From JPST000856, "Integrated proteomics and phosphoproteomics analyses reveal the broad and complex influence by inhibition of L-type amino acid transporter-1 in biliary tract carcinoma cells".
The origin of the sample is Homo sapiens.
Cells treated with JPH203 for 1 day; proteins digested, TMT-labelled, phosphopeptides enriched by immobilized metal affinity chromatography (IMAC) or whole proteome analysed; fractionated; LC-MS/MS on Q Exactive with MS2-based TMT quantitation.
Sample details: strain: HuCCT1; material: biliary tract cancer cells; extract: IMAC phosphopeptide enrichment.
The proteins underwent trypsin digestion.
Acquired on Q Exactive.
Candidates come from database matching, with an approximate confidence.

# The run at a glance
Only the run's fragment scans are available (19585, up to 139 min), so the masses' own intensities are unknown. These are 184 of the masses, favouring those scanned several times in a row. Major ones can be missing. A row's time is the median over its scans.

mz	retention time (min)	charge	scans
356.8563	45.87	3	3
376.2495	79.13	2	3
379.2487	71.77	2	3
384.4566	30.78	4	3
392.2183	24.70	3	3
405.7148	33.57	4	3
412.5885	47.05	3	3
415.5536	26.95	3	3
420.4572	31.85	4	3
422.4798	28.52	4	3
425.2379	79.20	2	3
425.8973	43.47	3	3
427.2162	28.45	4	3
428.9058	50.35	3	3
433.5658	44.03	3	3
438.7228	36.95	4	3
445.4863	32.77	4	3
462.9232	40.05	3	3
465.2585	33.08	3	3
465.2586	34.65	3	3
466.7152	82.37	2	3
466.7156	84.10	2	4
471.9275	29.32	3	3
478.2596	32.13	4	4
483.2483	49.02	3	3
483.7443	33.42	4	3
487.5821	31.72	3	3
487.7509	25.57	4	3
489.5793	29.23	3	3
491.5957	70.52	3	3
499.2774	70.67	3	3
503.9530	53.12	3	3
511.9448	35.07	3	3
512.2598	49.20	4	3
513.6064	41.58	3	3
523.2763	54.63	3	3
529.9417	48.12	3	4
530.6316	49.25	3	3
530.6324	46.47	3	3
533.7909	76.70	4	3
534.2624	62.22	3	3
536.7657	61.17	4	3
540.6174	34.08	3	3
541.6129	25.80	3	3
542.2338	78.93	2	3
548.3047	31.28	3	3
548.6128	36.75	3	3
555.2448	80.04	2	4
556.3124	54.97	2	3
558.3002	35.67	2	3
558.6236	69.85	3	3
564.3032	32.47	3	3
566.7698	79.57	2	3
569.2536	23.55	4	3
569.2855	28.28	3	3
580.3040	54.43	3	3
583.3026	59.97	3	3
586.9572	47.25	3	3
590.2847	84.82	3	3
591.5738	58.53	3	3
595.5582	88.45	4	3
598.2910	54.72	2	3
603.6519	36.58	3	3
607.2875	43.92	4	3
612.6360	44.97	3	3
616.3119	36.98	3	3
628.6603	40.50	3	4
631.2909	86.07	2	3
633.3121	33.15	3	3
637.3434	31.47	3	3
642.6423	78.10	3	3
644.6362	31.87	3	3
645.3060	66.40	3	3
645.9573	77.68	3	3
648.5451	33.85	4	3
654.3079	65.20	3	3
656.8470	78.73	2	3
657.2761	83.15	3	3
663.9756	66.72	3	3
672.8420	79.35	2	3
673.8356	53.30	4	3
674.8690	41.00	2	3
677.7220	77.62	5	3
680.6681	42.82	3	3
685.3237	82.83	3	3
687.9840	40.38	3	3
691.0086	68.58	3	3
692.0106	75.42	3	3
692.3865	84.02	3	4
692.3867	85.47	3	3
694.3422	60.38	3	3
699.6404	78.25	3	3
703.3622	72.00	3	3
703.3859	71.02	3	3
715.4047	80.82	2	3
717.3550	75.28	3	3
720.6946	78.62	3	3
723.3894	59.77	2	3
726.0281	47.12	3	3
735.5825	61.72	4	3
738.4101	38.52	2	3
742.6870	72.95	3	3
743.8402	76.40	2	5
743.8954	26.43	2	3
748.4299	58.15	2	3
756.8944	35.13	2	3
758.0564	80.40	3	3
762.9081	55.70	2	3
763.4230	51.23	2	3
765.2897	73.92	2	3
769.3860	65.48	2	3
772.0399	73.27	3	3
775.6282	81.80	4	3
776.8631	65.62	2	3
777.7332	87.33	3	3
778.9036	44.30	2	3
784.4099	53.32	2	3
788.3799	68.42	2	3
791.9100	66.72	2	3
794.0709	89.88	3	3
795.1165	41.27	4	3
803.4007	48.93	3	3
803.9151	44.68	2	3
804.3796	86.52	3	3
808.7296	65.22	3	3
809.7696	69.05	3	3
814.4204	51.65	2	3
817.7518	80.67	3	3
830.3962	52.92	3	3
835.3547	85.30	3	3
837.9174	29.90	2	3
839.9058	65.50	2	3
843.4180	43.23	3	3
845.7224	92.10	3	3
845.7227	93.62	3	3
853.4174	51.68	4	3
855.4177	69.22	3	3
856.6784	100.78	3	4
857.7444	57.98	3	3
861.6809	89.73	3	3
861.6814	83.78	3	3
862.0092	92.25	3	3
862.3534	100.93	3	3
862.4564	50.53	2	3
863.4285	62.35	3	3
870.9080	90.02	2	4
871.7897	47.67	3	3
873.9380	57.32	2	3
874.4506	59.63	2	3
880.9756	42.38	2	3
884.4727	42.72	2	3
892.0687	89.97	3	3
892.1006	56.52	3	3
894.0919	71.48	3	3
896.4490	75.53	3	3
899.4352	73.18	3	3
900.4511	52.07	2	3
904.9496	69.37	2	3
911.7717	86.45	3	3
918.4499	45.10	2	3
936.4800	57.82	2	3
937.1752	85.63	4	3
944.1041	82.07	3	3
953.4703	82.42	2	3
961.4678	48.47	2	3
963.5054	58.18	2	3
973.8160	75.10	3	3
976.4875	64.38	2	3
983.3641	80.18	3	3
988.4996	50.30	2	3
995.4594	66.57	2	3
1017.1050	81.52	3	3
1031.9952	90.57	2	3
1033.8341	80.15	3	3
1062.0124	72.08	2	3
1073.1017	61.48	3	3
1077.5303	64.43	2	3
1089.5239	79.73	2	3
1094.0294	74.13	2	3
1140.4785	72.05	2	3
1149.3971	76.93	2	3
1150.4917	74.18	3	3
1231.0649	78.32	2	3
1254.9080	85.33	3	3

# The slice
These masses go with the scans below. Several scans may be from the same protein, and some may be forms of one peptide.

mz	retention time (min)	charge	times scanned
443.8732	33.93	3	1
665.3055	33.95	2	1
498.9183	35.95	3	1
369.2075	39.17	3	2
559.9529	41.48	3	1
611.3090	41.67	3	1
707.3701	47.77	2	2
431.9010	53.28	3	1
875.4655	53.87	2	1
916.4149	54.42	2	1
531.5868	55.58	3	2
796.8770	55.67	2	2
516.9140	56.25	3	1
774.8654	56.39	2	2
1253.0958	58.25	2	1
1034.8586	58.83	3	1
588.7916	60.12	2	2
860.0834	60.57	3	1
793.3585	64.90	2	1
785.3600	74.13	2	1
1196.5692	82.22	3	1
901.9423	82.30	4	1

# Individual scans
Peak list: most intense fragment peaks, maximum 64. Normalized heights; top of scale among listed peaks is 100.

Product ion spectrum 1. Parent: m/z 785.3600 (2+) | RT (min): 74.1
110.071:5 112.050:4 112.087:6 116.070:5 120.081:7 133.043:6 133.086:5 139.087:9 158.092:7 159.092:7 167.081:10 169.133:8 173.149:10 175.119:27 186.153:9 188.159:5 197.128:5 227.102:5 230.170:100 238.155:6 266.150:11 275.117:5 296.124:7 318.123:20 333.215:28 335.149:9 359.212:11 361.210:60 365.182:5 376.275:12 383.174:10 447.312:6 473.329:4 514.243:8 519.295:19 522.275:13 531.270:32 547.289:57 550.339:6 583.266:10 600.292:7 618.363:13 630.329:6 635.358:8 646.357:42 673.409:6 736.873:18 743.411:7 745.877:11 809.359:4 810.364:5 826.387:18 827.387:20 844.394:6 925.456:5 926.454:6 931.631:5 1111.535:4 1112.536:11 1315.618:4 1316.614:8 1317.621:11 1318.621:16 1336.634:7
Peak identities: 112.087: R-17 immonium, 133.043: C(cam) immonium, 158.092: y1-17, 159.092: W immonium, 169.133: internal-VP-28, 175.119: y1, 197.128: internal-VP, 227.102: internal-PE, 230.170: whole tag, 318.123: y2-17, 333.215: a1, 335.149: y2, 361.210: b1, 514.243: y4-17, 519.295: a2, 531.270: y4, 547.289: b2, 600.292: y5-98, 618.363: a3, 646.357: b3, 743.411: b4, 826.387: y7-98, 925.456: y8-98, 1111.535: y9-98
Assignment: [+229.1629]-MWVPES[+79.9663]PVC[+57.0215]R
Match confidence: 0.99
Close rivals: none
Protein: Junctional cadherin 5-associated protein (JCAD, Q9P266)

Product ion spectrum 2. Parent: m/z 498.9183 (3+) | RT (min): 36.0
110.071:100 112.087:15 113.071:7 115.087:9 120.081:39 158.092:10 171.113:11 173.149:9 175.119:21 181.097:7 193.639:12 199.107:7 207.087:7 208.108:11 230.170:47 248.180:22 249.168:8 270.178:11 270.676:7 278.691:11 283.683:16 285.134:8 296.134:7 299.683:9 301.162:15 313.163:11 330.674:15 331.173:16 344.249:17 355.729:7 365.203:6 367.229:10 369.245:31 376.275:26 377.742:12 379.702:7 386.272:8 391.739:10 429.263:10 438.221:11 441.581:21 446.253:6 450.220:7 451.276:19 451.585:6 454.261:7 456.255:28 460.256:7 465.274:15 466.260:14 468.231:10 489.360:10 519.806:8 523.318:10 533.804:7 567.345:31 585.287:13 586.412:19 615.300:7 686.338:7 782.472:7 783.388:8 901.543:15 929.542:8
Peak identities: 110.071: H immonium, 112.087: R-17 immonium, 120.081: F immonium, 158.092: y1-17, 175.119: y1, 193.639: b1^2+, 230.170: whole tag, 283.683: b3-18^2+, 331.173: y3-98, 386.272: b1, 391.739: b5^2+, 465.274: b6^2+, 466.260: parent-98^3+, 468.231: y4-98, 533.804: b7^2+, 567.345: b3-17, 615.300: y5-98, 782.472: b5, 901.543: a6, 929.542: b6
Assignment: [+229.1629]-RPTPTFHSS[+79.9663]R
Match confidence: 0.75
Close rivals: [+229.1629]-RPTPTFHS[+79.9663]SR - 0.25
Protein: Microtubule-actin cross-linking factor 1, isoforms 1/2/3/4/5 (MACF1, Q9UPN3)

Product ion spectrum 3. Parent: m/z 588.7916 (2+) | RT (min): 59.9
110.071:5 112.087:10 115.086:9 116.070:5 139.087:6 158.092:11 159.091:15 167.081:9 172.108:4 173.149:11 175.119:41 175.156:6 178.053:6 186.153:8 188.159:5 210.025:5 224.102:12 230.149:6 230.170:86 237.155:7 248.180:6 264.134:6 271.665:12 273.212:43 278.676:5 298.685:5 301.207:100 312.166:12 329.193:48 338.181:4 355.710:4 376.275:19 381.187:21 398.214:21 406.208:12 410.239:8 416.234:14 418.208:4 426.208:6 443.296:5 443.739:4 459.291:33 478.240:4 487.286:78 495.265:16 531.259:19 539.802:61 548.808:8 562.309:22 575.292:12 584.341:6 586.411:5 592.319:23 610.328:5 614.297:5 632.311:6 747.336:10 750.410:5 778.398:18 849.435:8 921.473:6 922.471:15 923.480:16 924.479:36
Peak identities: 112.087: R-17 immonium, 158.092: y1-17, 159.091: W immonium, 175.119: y1, 230.170: whole tag, 273.212: a1, 301.207: b1, 312.166: y3-17, 329.193: y3, 398.214: y4-98, 459.291: a2, 487.286: b2, 495.265: y5-98, 539.802: parent-98^2+, 584.341: b3, 592.319: y6-98, 750.410: b5-98, 778.398: y7-98
Assignment: [+229.1629]-AWPPS[+79.9663]PGR
Match confidence: 0.99
Close rivals: none
Protein: Junctional cadherin 5-associated protein (JCAD, Q9P266)

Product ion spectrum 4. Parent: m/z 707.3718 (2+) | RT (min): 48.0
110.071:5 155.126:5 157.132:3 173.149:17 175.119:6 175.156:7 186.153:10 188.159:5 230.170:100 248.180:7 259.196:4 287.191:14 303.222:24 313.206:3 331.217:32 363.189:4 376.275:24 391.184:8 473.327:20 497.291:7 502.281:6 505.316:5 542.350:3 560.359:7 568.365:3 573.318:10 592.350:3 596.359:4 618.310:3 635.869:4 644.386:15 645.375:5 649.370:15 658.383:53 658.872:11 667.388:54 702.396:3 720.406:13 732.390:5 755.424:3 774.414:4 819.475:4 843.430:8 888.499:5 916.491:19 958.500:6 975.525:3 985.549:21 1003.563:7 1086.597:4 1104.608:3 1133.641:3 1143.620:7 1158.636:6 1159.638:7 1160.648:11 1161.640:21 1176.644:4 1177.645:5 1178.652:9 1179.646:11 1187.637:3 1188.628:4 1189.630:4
Peak identities: 230.170: whole tag, 303.222: a1, 331.217: b1, 376.275: y1, 497.291: b3-98, 505.316: y2, 592.350: y3, 596.359: b4-98, 649.370: y4, 658.383: parent-98^2+, 702.396: y5-18, 720.406: y5, 819.475: y6, 888.499: y7-98, 985.549: y8-98
Assignment: [+229.1629]-TPS[+79.9663]VAGSEK[+229.1629]
Match confidence: 0.90
Close rivals: [+229.1629]-T[+79.9663]PSVAGSEK[+229.1629] - 0.10
Protein: Junctional cadherin 5-associated protein (JCAD, Q9P266)

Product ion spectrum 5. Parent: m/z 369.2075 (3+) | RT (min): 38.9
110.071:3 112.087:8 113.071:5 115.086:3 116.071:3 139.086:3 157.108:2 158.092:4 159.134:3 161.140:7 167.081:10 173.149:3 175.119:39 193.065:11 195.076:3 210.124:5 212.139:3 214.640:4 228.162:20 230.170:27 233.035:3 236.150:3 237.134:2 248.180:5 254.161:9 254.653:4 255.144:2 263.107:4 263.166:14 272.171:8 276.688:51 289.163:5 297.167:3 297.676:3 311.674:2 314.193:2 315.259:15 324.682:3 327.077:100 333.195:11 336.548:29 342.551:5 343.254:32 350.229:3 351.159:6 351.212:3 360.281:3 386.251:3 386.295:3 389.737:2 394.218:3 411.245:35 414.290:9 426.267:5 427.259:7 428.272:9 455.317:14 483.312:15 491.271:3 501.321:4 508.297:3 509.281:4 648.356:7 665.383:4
Peak identities: 112.087: R-17 immonium, 157.108: y1-18, 158.092: y1-17, 175.119: y1, 214.640: y3^2+, 230.170: whole tag, 254.653: y4-17^2+, 263.166: y4^2+, 297.676: y5-98^2+, 314.193: y2-17, 315.259: a1, 333.195: y6-98^2+, 336.548: parent-98^3+, 343.254: b1, 351.212: internal-PPR, 386.295: a2, 411.245: y3-17, 414.290: b2, 428.272: y3, 483.312: b3-98, 508.297: y4-17, 665.383: y6-98
Assignment: [+229.1629]-LAS[+79.9663]PPRR
Match confidence: 0.99
Close rivals: none
Protein: Junctional cadherin 5-associated protein (JCAD, Q9P266)

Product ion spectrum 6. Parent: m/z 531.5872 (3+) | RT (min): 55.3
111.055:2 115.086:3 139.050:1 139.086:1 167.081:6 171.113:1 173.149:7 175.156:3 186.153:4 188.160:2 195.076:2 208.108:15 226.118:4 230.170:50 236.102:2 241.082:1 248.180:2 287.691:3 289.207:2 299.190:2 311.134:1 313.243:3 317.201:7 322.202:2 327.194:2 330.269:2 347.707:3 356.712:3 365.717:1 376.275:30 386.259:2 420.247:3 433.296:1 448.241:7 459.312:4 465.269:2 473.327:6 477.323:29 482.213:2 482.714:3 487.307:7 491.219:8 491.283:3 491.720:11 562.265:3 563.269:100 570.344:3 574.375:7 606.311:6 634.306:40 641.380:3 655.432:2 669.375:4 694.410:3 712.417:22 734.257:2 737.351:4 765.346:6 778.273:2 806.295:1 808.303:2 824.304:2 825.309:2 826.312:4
Peak identities: 230.170: whole tag, 287.691: y3^2+, 289.207: a1, 317.201: b1, 322.202: y4-98^2+, 365.717: y5-98^2+, 376.275: y1, 420.247: a2, 448.241: b2, 459.312: y2-18, 477.323: y2, 563.269: b3, 574.375: y3, 606.311: a4, 634.306: b4, 737.351: a5, 765.346: b5
Assignment: [+229.1629]-SMDAMSS[+79.9663]PTK[+229.1629]
Match confidence: 0.95
Close rivals: none
Protein: Microtubule-actin cross-linking factor 1, isoforms 1/2/3/4/5 (MACF1, Q9UPN3)

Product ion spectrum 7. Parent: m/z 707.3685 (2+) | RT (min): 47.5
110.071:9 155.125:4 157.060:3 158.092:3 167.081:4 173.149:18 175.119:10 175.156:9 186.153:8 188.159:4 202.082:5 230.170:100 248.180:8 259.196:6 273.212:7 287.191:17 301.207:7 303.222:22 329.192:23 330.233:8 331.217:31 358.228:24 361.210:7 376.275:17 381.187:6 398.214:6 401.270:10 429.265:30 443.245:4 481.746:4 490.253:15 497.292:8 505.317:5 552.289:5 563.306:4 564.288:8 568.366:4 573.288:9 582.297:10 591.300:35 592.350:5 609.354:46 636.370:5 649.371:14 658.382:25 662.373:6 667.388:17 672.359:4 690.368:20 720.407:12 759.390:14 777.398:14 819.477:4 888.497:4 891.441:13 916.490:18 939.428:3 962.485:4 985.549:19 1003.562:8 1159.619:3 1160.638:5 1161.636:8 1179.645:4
Same precursor as scan 4. Recurring here: that scan's b1, y1, y2, y3, y4, y5 and y6.
Peak identities: 230.170: whole tag, 303.222: a1, 331.217: b1, 376.275: y1, 497.292: b3-98, 505.317: y2, 592.350: y3, 649.371: y4, 658.382: parent-98^2+, 720.407: y5, 819.477: y6, 888.497: y7-98, 985.549: y8-98
Assignment: [+229.1629]-TPS[+79.9663]VAGSEK[+229.1629]
Match confidence: 0.85
Close rivals: none
Protein: Junctional cadherin 5-associated protein (JCAD, Q9P266)

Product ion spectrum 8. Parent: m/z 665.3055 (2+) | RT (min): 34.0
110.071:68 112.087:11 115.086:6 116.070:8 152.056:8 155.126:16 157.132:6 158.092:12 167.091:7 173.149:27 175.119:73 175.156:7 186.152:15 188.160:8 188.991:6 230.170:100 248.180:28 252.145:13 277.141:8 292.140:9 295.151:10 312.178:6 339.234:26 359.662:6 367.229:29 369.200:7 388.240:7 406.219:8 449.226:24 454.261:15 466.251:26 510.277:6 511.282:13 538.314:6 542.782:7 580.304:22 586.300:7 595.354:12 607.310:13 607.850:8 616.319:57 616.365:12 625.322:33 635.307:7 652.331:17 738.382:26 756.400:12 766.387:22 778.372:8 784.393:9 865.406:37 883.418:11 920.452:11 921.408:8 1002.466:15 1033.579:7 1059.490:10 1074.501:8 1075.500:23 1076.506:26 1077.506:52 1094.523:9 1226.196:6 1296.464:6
Peak identities: 110.071: H immonium, 112.087: R-17 immonium, 158.092: y1-17, 175.119: y1, 230.170: whole tag, 292.140: internal-PGH, 295.151: y2-17, 312.178: y2, 339.234: a1, 367.229: b1, 369.200: y3, 449.226: y4-17, 454.261: b2, 466.251: y4, 511.282: b3, 580.304: b4-98, 616.319: parent-98^2+, 635.307: y5-17, 652.331: y5, 766.387: b5-98, 778.372: y7-98, 865.406: y8-98, 920.452: b7-98
Assignment: [+229.1629]-HSGS[+79.9663]WPGHR
Match confidence: 0.99
Close rivals: none
Protein: Junctional cadherin 5-associated protein (JCAD, Q9P266)

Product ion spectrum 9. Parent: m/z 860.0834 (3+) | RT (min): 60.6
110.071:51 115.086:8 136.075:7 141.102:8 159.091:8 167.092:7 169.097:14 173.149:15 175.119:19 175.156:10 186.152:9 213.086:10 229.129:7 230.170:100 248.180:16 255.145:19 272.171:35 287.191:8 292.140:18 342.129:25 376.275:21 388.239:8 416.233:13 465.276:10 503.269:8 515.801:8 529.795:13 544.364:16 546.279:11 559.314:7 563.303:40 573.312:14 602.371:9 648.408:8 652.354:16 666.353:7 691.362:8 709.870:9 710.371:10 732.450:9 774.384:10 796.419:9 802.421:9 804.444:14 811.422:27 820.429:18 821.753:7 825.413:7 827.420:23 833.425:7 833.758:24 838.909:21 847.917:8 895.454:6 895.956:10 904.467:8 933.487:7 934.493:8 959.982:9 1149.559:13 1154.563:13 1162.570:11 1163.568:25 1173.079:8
Peak identities: 110.071: H immonium, 159.091: W immonium, 175.119: y1, 230.170: whole tag, 255.145: y2-17, 272.171: y2, 287.191: b1, 292.140: internal-PGH, 388.239: a2, 416.233: b2, 465.276: b5-98^2+, 503.269: b3, 529.795: b6-98^2+, 546.279: y5-17, 563.303: y5, 573.312: b7-98^2+, 666.353: b8-98^2+, 691.362: y6, 709.870: b9-98^2+, 710.371: b9-98^2+ M+1, 774.384: b10-98^2+, 804.444: y7, 827.420: parent-98^3+, 838.909: b11-98^2+, 895.454: b12-98^2+, 895.956: b12-98^2+ M+1, 933.487: y8, 934.493: y8 M+1, 1149.559: y10
Assignment: [+229.1629]-GESK[+229.1629]S[+79.9663]ESWSEELQPGHPR
Match confidence: 0.90
Close rivals: [+229.1629]-GES[+79.9663]K[+229.1629]SESWSEELQPGHPR - 0.10
Protein: Junctional cadherin 5-associated protein (JCAD, Q9P266)

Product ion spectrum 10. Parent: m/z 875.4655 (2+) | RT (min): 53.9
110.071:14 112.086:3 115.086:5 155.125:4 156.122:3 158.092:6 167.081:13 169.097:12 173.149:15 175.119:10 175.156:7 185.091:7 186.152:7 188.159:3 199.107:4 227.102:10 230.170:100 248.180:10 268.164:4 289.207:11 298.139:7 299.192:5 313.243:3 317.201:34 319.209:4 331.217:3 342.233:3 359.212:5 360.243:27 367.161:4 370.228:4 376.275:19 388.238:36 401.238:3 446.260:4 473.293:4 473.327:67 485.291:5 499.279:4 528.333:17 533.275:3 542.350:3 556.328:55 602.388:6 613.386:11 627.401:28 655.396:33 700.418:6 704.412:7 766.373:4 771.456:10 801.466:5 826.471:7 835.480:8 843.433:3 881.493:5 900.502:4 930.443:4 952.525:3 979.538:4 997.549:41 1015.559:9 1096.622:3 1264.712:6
Peak identities: 169.097: internal-AP, 199.107: internal-PE-28, 227.102: internal-PE, 230.170: whole tag, 268.164: internal-PAV, 289.207: a1, 298.139: internal-PEA, 317.201: b1, 360.243: a2, 370.228: b2-18, 376.275: y1, 388.238: b2, 473.327: y2, 485.291: b3, 499.279: y8-98^2+, 528.333: a4, 542.350: y3-98, 556.328: b4, 613.386: y4-98, 627.401: a5, 655.396: b5, 700.418: y5-98, 771.456: y6-98, 826.471: parent-98^2+, 881.493: b7, 900.502: y7-98, 952.525: b8, 997.549: y8-98, 1096.622: y9-98, 1264.712: y11-98
Assignment: [+229.1629]-SAPAVPEASAS[+79.9663]PK[+229.1629]
Match confidence: 0.90
Close rivals: [+229.1629]-SAPAVPEAS[+79.9663]ASPK[+229.1629] - 0.05
Protein: Isoform B of Methyl-CpG-binding protein 2 (MECP2, P51608-2) (or a close relative)

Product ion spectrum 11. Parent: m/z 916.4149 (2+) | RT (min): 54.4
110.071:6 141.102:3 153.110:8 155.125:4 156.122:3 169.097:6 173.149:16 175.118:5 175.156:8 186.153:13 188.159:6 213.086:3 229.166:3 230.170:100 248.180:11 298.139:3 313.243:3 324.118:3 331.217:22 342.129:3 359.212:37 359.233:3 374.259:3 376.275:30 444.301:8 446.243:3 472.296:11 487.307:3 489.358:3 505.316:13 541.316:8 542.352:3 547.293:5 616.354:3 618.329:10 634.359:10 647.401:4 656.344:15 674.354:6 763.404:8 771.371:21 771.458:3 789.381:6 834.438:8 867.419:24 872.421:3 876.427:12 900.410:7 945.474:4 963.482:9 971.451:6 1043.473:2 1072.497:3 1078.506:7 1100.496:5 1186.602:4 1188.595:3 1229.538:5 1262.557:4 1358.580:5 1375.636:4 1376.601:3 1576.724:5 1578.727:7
Peak identities: 230.170: whole tag, 331.217: a1, 359.212: b1, 376.275: y1, 444.301: a2, 472.296: b2, 487.307: y2-18, 505.316: y2, 541.316: b3-98, 616.354: y3-18, 634.359: y3, 656.344: b4-98, 763.404: y4, 771.371: b5-98, 834.438: y5, 867.419: parent-98^2+, 900.410: b6-98, 945.474: y6-18, 963.482: y6, 971.451: b7-98, 1078.506: y7, 1100.496: b8-98, 1229.538: b9-98, 1262.557: y9-98, 1358.580: b10-98, 1375.636: y10-98
Assignment: [+229.1629]-EIS[+79.9663]DDEAEEEK[+229.1629]
Match confidence: 0.99
Close rivals: none
Protein: Heat shock protein HSP 90-beta (HSP90AB1, P08238) (or a close relative)

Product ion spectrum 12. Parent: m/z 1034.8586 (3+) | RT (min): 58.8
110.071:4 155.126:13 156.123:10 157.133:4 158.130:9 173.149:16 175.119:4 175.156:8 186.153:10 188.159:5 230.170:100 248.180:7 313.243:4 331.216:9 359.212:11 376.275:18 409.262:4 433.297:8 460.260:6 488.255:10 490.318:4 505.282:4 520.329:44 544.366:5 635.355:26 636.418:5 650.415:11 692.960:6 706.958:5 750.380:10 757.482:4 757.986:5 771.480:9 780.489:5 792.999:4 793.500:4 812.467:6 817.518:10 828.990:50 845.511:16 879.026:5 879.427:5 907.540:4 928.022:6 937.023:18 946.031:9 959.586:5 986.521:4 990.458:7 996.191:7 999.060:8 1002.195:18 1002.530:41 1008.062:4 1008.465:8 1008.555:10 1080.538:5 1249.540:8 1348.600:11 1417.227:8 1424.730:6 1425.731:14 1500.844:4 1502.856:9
Peak identities: 230.170: whole tag, 331.216: a1, 359.212: b1, 376.275: y1, 433.297: y2, 460.260: a2, 488.255: b2, 520.329: y3, 635.355: y4, 650.415: b5^2+, 706.958: b6^2+, 750.380: y5, 771.480: b7^2+, 812.467: internal-PK[+229.1629]IED, 817.518: a3, 828.990: b8^2+, 845.511: b3, 879.427: y6, 990.458: y7-18, 999.060: b12-98^2+, 1002.195: parent-98^3+, 1002.530: parent-98^3+ M+1, 1008.465: y7, 1080.538: y16-98^2+, 1249.540: y10-98, 1348.600: y11-98
Assignment: [+229.1629]-EEK[+229.1629]PK[+229.1629]IEDVGS[+79.9663]DEEDDSGK[+229.1629]
Match confidence: 0.99
Close rivals: none
Protein: Heat shock protein HSP 90-beta (HSP90AB1, P08238) (or a close relative)

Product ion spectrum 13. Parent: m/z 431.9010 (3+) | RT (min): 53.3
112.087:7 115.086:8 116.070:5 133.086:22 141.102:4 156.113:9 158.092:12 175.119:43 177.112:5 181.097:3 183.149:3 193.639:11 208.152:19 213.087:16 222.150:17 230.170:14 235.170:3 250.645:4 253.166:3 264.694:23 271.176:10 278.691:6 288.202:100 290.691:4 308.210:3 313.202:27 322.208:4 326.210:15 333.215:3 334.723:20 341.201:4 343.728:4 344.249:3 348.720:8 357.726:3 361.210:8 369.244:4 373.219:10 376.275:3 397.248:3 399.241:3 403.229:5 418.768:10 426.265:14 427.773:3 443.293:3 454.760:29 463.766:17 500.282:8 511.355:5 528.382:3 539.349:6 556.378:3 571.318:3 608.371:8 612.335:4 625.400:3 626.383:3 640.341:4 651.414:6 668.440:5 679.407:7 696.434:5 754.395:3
Peak identities: 112.087: R-17 immonium, 158.092: y1-17, 175.119: y1, 193.639: b1^2+, 213.087: internal-PD, 222.150: b2^2+, 230.170: whole tag, 250.645: y4^2+, 271.176: y2-17, 278.691: b3^2+, 288.202: y2, 313.202: b4-98^2+, 348.720: b5-98^2+, 397.248: b6-98^2+, 399.241: parent-98^3+, 403.229: y3, 426.265: b2-17, 443.293: b2, 454.760: b7-98^2+, 500.282: y4, 528.382: a3, 539.349: b3-17, 556.378: b3, 571.318: y5, 625.400: b4-98, 640.341: y6-98, 696.434: b5-98
Assignment: [+229.1629]-RGLS[+79.9663]APDLR
Match confidence: 0.99
Close rivals: none
Protein: Junctional cadherin 5-associated protein (JCAD, Q9P266)

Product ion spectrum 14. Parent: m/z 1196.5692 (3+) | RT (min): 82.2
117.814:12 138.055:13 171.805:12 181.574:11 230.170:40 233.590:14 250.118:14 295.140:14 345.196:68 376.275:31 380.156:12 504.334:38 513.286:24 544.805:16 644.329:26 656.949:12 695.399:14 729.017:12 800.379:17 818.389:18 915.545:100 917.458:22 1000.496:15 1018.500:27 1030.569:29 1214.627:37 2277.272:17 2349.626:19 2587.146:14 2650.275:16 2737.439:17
Peak identities: 230.170: whole tag, 345.196: b1, 376.275: y1, 504.334: y2, 513.286: b3, 644.329: b4, 800.379: b6-18, 818.389: b6, 915.545: y6, 917.458: b7, 1000.496: b8-18, 1018.500: b8, 1030.569: y7, 1214.627: b10-98
Assignment: [+229.1629]-DPAMSSVTLT[+79.9663]PPTS[+79.9663]PEEVQTVDPQSVQK[+229.1629] isolated at M+1
Match confidence: 0.55
Close rivals: [+229.1629]-DPAMSSVTLT[+79.9663]PPTSPEEVQT[+79.9663]VDPQSVQK[+229.1629] isolated at M+1 - 0.10; [+229.1629]-DPAMSSVTLT[+79.9663]PPT[+79.9663]SPEEVQTVDPQSVQK[+229.1629] isolated at M+1 - 0.10
Protein: Mediator of RNA polymerase II transcription subunit 13 (MED13, Q9UHV7), if the peptide is right

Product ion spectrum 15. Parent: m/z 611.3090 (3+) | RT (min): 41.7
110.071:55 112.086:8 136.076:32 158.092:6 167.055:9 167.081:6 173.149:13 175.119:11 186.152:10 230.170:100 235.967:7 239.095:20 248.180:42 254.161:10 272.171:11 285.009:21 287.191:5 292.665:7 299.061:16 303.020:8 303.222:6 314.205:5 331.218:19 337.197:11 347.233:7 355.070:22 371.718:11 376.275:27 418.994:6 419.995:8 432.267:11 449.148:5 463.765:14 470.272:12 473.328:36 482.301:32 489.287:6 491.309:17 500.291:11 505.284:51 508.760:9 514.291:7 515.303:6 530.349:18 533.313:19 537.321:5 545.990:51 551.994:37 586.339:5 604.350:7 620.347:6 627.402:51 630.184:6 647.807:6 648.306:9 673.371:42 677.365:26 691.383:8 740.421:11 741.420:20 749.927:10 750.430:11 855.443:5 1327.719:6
Peak identities: 112.086: R-17 immonium, 230.170: whole tag, 303.222: a1, 314.205: y4^2+, 331.218: b1, 376.275: y1, 432.267: b2, 463.765: b7-98^2+, 473.328: y2, 482.301: y7-98^2+, 515.303: b3-18, 530.349: y3, 533.313: b3, 586.339: b4-18, 604.350: b4, 627.402: y4, 673.371: b5-98
Assignment: [+229.1629]-TTTAS[+79.9663]PRT[+79.9663]PGPK[+229.1629]
Match confidence: 0.99
Close rivals: none
Protein: Microtubule-actin cross-linking factor 1, isoforms 1/2/3/4/5 (MACF1, Q9UPN3)

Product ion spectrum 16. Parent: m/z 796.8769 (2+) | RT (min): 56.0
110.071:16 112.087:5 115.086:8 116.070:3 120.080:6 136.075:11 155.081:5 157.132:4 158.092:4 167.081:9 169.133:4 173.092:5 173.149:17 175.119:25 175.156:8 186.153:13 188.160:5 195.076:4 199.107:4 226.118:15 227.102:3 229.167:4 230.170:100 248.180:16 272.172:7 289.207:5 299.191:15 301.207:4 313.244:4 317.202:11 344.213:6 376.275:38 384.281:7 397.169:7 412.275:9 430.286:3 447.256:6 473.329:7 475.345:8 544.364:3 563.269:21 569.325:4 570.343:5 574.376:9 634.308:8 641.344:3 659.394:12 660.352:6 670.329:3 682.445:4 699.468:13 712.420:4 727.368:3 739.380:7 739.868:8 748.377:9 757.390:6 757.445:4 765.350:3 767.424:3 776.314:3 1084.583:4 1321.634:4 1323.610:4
Same neutral mass as scan 6, at another charge. Recurring here: that scan's b1, b3, b4, b5, y1 and y3.
Peak identities: 230.170: whole tag, 289.207: a1, 317.202: b1, 376.275: y1, 563.269: b3, 574.376: y3, 634.308: b4, 765.350: b5
Assignment: [+229.1629]-SMDAMSS[+79.9663]PTK[+229.1629]
Match confidence: 0.70
Close rivals: [+229.1629]-SMDAMS[+79.9663]SPTK[+229.1629] - 0.25
Protein: Microtubule-actin cross-linking factor 1, isoforms 1/2/3/4/5 (MACF1, Q9UPN3)

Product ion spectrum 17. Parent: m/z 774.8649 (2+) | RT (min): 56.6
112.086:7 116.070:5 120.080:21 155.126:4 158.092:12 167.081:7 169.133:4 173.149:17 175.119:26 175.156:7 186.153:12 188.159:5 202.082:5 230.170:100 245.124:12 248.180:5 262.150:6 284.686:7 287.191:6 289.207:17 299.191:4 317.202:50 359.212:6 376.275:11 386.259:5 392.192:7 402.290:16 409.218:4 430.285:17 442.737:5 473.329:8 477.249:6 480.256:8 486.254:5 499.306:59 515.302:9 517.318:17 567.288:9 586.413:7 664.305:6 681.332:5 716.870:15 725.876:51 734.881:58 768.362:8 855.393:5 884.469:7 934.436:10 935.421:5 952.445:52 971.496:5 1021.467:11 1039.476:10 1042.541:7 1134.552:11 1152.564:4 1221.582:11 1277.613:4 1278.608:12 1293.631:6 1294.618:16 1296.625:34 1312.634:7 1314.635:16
Peak identities: 112.086: R-17 immonium, 120.080: F immonium, 158.092: y1-17, 175.119: y1, 202.082: internal-SN, 230.170: whole tag, 245.124: y2-17, 262.150: y2, 289.207: a1, 317.202: b1, 392.192: y3-17, 402.290: a2, 409.218: y3, 430.285: b2, 480.256: y4, 499.306: b3-98, 567.288: y5, 664.305: y6-17, 681.332: y6, 725.876: parent-98^2+, 768.362: y7, 855.393: y8, 884.469: b7-98, 934.436: y9-18, 935.421: y9-17, 952.445: y9, 971.496: b8-98, 1021.467: y10-98, 1042.541: b9-98, 1134.552: y11-98
Assignment: [+229.1629]-SLS[+79.9663]PSSNSAFSR
Match confidence: 0.99
Close rivals: none
Protein: Junctional cadherin 5-associated protein (JCAD, Q9P266)

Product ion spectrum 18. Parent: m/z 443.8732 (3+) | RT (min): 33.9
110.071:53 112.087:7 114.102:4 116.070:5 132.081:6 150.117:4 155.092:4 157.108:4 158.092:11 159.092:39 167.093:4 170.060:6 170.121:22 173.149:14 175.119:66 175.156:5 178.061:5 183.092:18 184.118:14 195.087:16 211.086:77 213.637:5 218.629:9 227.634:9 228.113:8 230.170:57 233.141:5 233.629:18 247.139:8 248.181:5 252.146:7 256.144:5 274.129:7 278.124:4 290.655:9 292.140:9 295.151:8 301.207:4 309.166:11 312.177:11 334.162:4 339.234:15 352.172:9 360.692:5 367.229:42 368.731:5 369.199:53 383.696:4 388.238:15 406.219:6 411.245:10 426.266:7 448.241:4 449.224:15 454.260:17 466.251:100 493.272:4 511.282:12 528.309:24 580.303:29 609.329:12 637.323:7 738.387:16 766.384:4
Same neutral mass as scan 8, in a different charge state and at about the same time. The peaks in common include that scan's b1, b2, b3, y1, y2, y3 and y4.
Peak identities: 110.071: H immonium, 112.087: R-17 immonium, 157.108: y1-18, 158.092: y1-17, 159.092: W immonium, 167.093: internal-GH-28, 175.119: y1, 184.118: b1^2+, 195.087: internal-GH, 218.629: b2-18^2+, 227.634: b2^2+, 230.170: whole tag, 233.629: y4^2+, 247.139: b3-18^2+, 256.144: b3^2+, 290.655: b4-98^2+, 292.140: internal-PGH, 295.151: y2-17, 312.177: y2, 339.234: a1, 352.172: y3-17, 367.229: b1, 369.199: y3, 383.696: b5-98^2+, 426.266: a2, 448.241: y4-18, 449.224: y4-17, 454.260: b2, 466.251: y4, 493.272: b3-18, 511.282: b3, 580.303: b4-98, 766.384: b5-98
Assignment: [+229.1629]-HSGS[+79.9663]WPGHR
Match confidence: 0.99
Close rivals: none
Protein: Junctional cadherin 5-associated protein (JCAD, Q9P266)

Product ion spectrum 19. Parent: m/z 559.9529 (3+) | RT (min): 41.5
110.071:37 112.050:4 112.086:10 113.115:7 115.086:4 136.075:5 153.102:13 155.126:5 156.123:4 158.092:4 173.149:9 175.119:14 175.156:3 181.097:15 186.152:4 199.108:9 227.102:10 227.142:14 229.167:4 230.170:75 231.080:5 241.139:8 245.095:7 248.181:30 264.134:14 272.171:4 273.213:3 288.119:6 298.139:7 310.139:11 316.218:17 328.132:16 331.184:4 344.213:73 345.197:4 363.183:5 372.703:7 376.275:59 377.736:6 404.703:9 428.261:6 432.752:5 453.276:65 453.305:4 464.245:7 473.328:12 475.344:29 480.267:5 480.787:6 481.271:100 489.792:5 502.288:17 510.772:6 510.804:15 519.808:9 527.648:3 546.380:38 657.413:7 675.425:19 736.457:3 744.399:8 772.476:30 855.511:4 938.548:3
Peak identities: 110.071: H immonium, 199.108: internal-PE-28, 227.102: internal-PE, 230.170: whole tag, 241.139: b2^2+, 245.095: internal-PM[+15.9949], 298.139: internal-PEA, 316.218: a1, 344.213: b1, 363.183: b4^2+, 376.275: y1, 377.736: y5-18^2+, 404.703: b5-98^2+, 428.261: y6-98^2+, 453.276: a2, 464.245: b2-17, 475.344: y2, 481.271: b2, 546.380: y3, 657.413: y4-18, 675.425: y4, 772.476: y5, 855.511: y6-98
Assignment: [+229.1629]-NHPM[+15.9949]T[+79.9663]PEAVK[+229.1629]
Match confidence: 0.99
Close rivals: none
Protein: Peroxisomal multifunctional enzyme type 2 (HSD17B4, P51659)

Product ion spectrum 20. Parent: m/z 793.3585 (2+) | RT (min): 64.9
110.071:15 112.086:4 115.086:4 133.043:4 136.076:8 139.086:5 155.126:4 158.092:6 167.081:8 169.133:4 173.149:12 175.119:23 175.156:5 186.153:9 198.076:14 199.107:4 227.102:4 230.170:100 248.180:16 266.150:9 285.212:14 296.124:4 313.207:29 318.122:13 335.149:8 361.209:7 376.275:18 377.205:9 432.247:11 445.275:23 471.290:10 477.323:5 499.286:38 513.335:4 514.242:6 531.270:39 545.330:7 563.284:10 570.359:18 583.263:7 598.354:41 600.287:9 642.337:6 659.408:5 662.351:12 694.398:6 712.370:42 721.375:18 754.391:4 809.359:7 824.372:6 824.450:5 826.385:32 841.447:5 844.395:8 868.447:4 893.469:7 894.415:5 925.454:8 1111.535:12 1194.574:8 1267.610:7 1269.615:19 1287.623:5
Against scan 1, this peptide measures about 16.00 Da heavier. The peaks in common include scan 1's y1, y2 and y4. Moved by the same mass: scan 1's b1 to 377.205, b2 to 563.284, b3 to 662.351.
Peak identities: 112.086: R-17 immonium, 133.043: C(cam) immonium, 158.092: y1-17, 175.119: y1, 230.170: whole tag, 318.122: y2-17, 335.149: y2, 377.205: b1, 499.286: b2-64, 514.242: y4-17, 531.270: y4, 563.284: b2, 598.354: b3-64, 600.287: y5-98, 662.351: b3, 824.450: b5-64, 826.385: y7-98, 925.454: y8-98, 1111.535: y9-98
Assignment: [+229.1629]-M[+15.9949]WVPES[+79.9663]PVC[+57.0215]R
Match confidence: 0.99
Close rivals: none
Protein: Junctional cadherin 5-associated protein (JCAD, Q9P266)

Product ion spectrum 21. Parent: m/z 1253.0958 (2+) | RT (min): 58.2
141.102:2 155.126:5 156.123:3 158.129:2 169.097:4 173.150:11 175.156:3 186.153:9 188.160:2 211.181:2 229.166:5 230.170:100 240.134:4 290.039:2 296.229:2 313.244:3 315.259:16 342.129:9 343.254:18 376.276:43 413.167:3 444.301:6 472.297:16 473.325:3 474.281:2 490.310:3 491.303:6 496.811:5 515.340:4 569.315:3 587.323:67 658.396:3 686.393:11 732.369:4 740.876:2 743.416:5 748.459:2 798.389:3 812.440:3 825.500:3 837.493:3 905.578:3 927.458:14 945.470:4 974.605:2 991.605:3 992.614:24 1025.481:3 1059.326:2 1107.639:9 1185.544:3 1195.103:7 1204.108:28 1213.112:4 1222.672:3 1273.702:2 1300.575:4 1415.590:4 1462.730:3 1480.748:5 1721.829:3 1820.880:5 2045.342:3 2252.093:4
Peak identities: 230.170: whole tag, 315.259: a1, 343.254: b1, 376.276: y1, 444.301: a2, 472.297: b2, 474.281: y2-17, 491.303: y2, 569.315: b3-18, 587.323: b3, 658.396: a4, 686.393: b4, 732.369: y9-17^2+, 740.876: y9^2+, 743.416: b5, 798.389: y10^2+, 812.440: b6-98, 905.578: y4, 927.458: b7-98, 974.605: y5-18, 992.614: y5, 1107.639: y6, 1185.544: b9-98, 1204.108: parent-98^2+, 1222.672: y7, 1300.575: b10-98, 1415.590: b11-98, 1462.730: y9-18, 1480.748: y9, 1721.829: y12-98, 1820.880: y13-98
Assignment: [+229.1629]-IEDVGS[+79.9663]DEEDDSGK[+229.1629]DK[+229.1629]
Match confidence: 0.99
Close rivals: none
Protein: Heat shock protein HSP 90-beta (HSP90AB1, P08238) (or a close relative)

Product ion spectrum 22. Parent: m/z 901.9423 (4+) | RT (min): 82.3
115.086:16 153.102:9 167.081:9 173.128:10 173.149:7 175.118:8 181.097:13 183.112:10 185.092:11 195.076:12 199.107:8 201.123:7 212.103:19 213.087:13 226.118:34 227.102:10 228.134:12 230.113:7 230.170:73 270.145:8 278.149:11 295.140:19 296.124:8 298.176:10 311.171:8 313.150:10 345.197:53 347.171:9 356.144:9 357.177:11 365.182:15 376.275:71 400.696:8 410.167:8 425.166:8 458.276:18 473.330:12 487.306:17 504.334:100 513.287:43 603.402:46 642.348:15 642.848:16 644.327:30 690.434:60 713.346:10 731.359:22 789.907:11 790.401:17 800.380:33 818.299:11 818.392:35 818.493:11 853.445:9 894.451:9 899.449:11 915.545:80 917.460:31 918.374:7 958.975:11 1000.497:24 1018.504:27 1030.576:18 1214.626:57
Peak identities: 167.081: internal-SP-18, 173.128: internal-VT-28, 181.097: internal-PT-18, 183.112: internal-VT-18, 185.092: internal-SP, 199.107: internal-PT, 201.123: internal-VT, 212.103: internal-QT-18, 213.087: internal-DP, 226.118: internal-PQ, 227.102: internal-PE, 228.134: internal-VQ, 230.113: internal-QT, 230.170: whole tag, 295.140: internal-PQS-18, 313.150: internal-PQS, 345.197: b1, 356.144: internal-PEE, 357.177: internal-EVQ, 376.275: y1, 458.276: y6^2+, 487.306: y2-17, 504.334: y2, 513.287: b3, 603.402: y3, 644.327: b4, 690.434: y4, 713.346: b5-98, 818.493: y5, 915.545: y6, 1030.576: y7
Assignment: [+229.1629]-DPAMS[+79.9663]S[+79.9663]VTLTP[+15.9949]PTSPEEVQTVDPQSVQK[+229.1629] isolated at M+2
Match confidence: 0.20
Close rivals: [+229.1629]-DPAMS[+79.9663]S[+79.9663]VTLTPPTSP[+15.9949]EEVQTVDPQSVQK[+229.1629] isolated at M+2 - 0.20; [+229.1629]-DPAMS[+79.9663]S[+79.9663]VTLTPP[+15.9949]TSPEEVQTVDPQSVQK[+229.1629] isolated at M+2 - 0.20; [+229.1629]-DPAM[+15.9949]S[+79.9663]SVTLT[+79.9663]PPTSPEEVQTVDPQSVQK[+229.1629] isolated at M+2 - 0.05
Protein: Mediator of RNA polymerase II transcription subunit 13 (MED13, Q9UHV7), if the peptide is right

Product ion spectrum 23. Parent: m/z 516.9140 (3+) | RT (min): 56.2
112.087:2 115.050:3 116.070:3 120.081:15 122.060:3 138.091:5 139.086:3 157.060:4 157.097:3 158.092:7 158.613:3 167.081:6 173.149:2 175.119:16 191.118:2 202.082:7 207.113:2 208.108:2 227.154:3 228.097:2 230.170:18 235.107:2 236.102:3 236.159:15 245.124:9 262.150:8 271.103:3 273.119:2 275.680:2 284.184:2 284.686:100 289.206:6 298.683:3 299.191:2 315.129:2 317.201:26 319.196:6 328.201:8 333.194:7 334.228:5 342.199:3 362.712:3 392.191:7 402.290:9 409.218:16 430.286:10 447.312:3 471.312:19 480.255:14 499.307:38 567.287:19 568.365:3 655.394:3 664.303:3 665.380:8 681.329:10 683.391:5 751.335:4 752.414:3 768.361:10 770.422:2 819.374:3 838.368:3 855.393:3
Same neutral mass as scan 17, in a different charge state and at about the same time. The peaks in common include that scan's y1, y2, y3, y4, y5, y6, y7 and y8.
Peak identities: 112.087: R-17 immonium, 120.081: F immonium, 158.092: y1-17, 175.119: y1, 202.082: internal-SN, 207.113: internal-FS-28, 230.170: whole tag, 235.107: internal-FS, 245.124: y2-17, 262.150: y2, 273.119: internal-NSA, 289.206: a1, 317.201: b1, 392.191: y3-17, 402.290: a2, 409.218: y3, 430.286: b2, 480.255: y4, 499.307: b3-98, 567.287: y5, 664.303: y6-17, 681.329: y6, 683.391: b5-98, 751.335: y7-17, 768.361: y7, 770.422: b6-98, 838.368: y8-17, 855.393: y8
Assignment: [+229.1629]-SLS[+79.9663]PSSNSAFSR
Match confidence: 0.99
Close rivals: none
Protein: Junctional cadherin 5-associated protein (JCAD, Q9P266)

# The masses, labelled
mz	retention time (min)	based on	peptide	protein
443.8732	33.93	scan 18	[+229.1629]-HSGS[+79.9663]WPGHR	JCAD
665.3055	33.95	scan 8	[+229.1629]-HSGS[+79.9663]WPGHR	JCAD
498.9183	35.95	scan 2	[+229.1629]-RPTPTFHSS[+79.9663]R (site uncertain)	MACF1
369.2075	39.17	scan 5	[+229.1629]-LAS[+79.9663]PPRR	JCAD
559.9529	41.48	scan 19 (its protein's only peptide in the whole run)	[+229.1629]-NHPM[+15.9949]T[+79.9663]PEAVK[+229.1629]	HSD17B4 (rests on one peptide)
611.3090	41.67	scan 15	[+229.1629]-TTTAS[+79.9663]PRT[+79.9663]PGPK[+229.1629]	MACF1
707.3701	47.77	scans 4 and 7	[+229.1629]-TPS[+79.9663]VAGSEK[+229.1629] (site uncertain)	JCAD
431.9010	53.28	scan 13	[+229.1629]-RGLS[+79.9663]APDLR	JCAD
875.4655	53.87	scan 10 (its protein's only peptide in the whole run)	[+229.1629]-SAPAVPEASAS[+79.9663]PK[+229.1629] (site uncertain)	MECP2 (or a close relative) (rests on one peptide)
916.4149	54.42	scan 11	[+229.1629]-EIS[+79.9663]DDEAEEEK[+229.1629]	HSP90AB1 (or a close relative)
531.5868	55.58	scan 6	[+229.1629]-SMDAMSS[+79.9663]PTK[+229.1629]	MACF1
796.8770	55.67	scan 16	[+229.1629]-SMDAMSS[+79.9663]PTK[+229.1629] (site uncertain)	MACF1
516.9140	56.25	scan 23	[+229.1629]-SLS[+79.9663]PSSNSAFSR	JCAD
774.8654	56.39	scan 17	[+229.1629]-SLS[+79.9663]PSSNSAFSR	JCAD
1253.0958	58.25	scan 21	[+229.1629]-IEDVGS[+79.9663]DEEDDSGK[+229.1629]DK[+229.1629]	HSP90AB1 (or a close relative)
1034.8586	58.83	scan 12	[+229.1629]-EEK[+229.1629]PK[+229.1629]IEDVGS[+79.9663]DEEDDSGK[+229.1629]	HSP90AB1 (or a close relative)
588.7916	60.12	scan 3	[+229.1629]-AWPPS[+79.9663]PGR	JCAD
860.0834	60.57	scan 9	[+229.1629]-GESK[+229.1629]S[+79.9663]ESWSEELQPGHPR (site uncertain)	JCAD
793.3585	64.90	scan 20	[+229.1629]-M[+15.9949]WVPES[+79.9663]PVC[+57.0215]R	JCAD
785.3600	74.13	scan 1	[+229.1629]-MWVPES[+79.9663]PVC[+57.0215]R	JCAD
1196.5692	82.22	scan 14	[+229.1629]-DPAMSSVTLT[+79.9663]PPTS[+79.9663]PEEVQTVDPQSVQK[+229.1629] isolated at M+1 (uncertain)	MED13, if the peptide is right
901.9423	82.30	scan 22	[+229.1629]-DPAMS[+79.9663]S[+79.9663]VTLTP[+15.9949]PTSPEEVQTVDPQSVQK[+229.1629] isolated at M+2 (only a guess)	MED13, if the peptide is right

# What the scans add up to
- Scans 1, 3, 4, 5, 7, 8, 9, 13, 17, 18, 20 and 23: 8 peptides of Junctional cadherin 5-associated protein (JCAD, Q9P266). These scans cover residues 677-685, 755-766, 896-905, 909-934, 1041-1049, 1223-1231 and 1247-1253 of its 1359 residues.
- Scans 2, 6, 15 and 16: 3 peptides of Microtubule-actin cross-linking factor 1, isoforms 1/2/3/4/5 (MACF1, Q9UPN3). These scans cover residues 4490-4499, 7271-7280 and 7376-7387 of its 7388 residues.
- Scans 11, 12 and 21: 3 peptides of Heat shock protein HSP 90-beta (HSP90AB1, P08238). These scans cover residues 224-234 and 245-265 of its 724 residues. Each could also come from a close relative.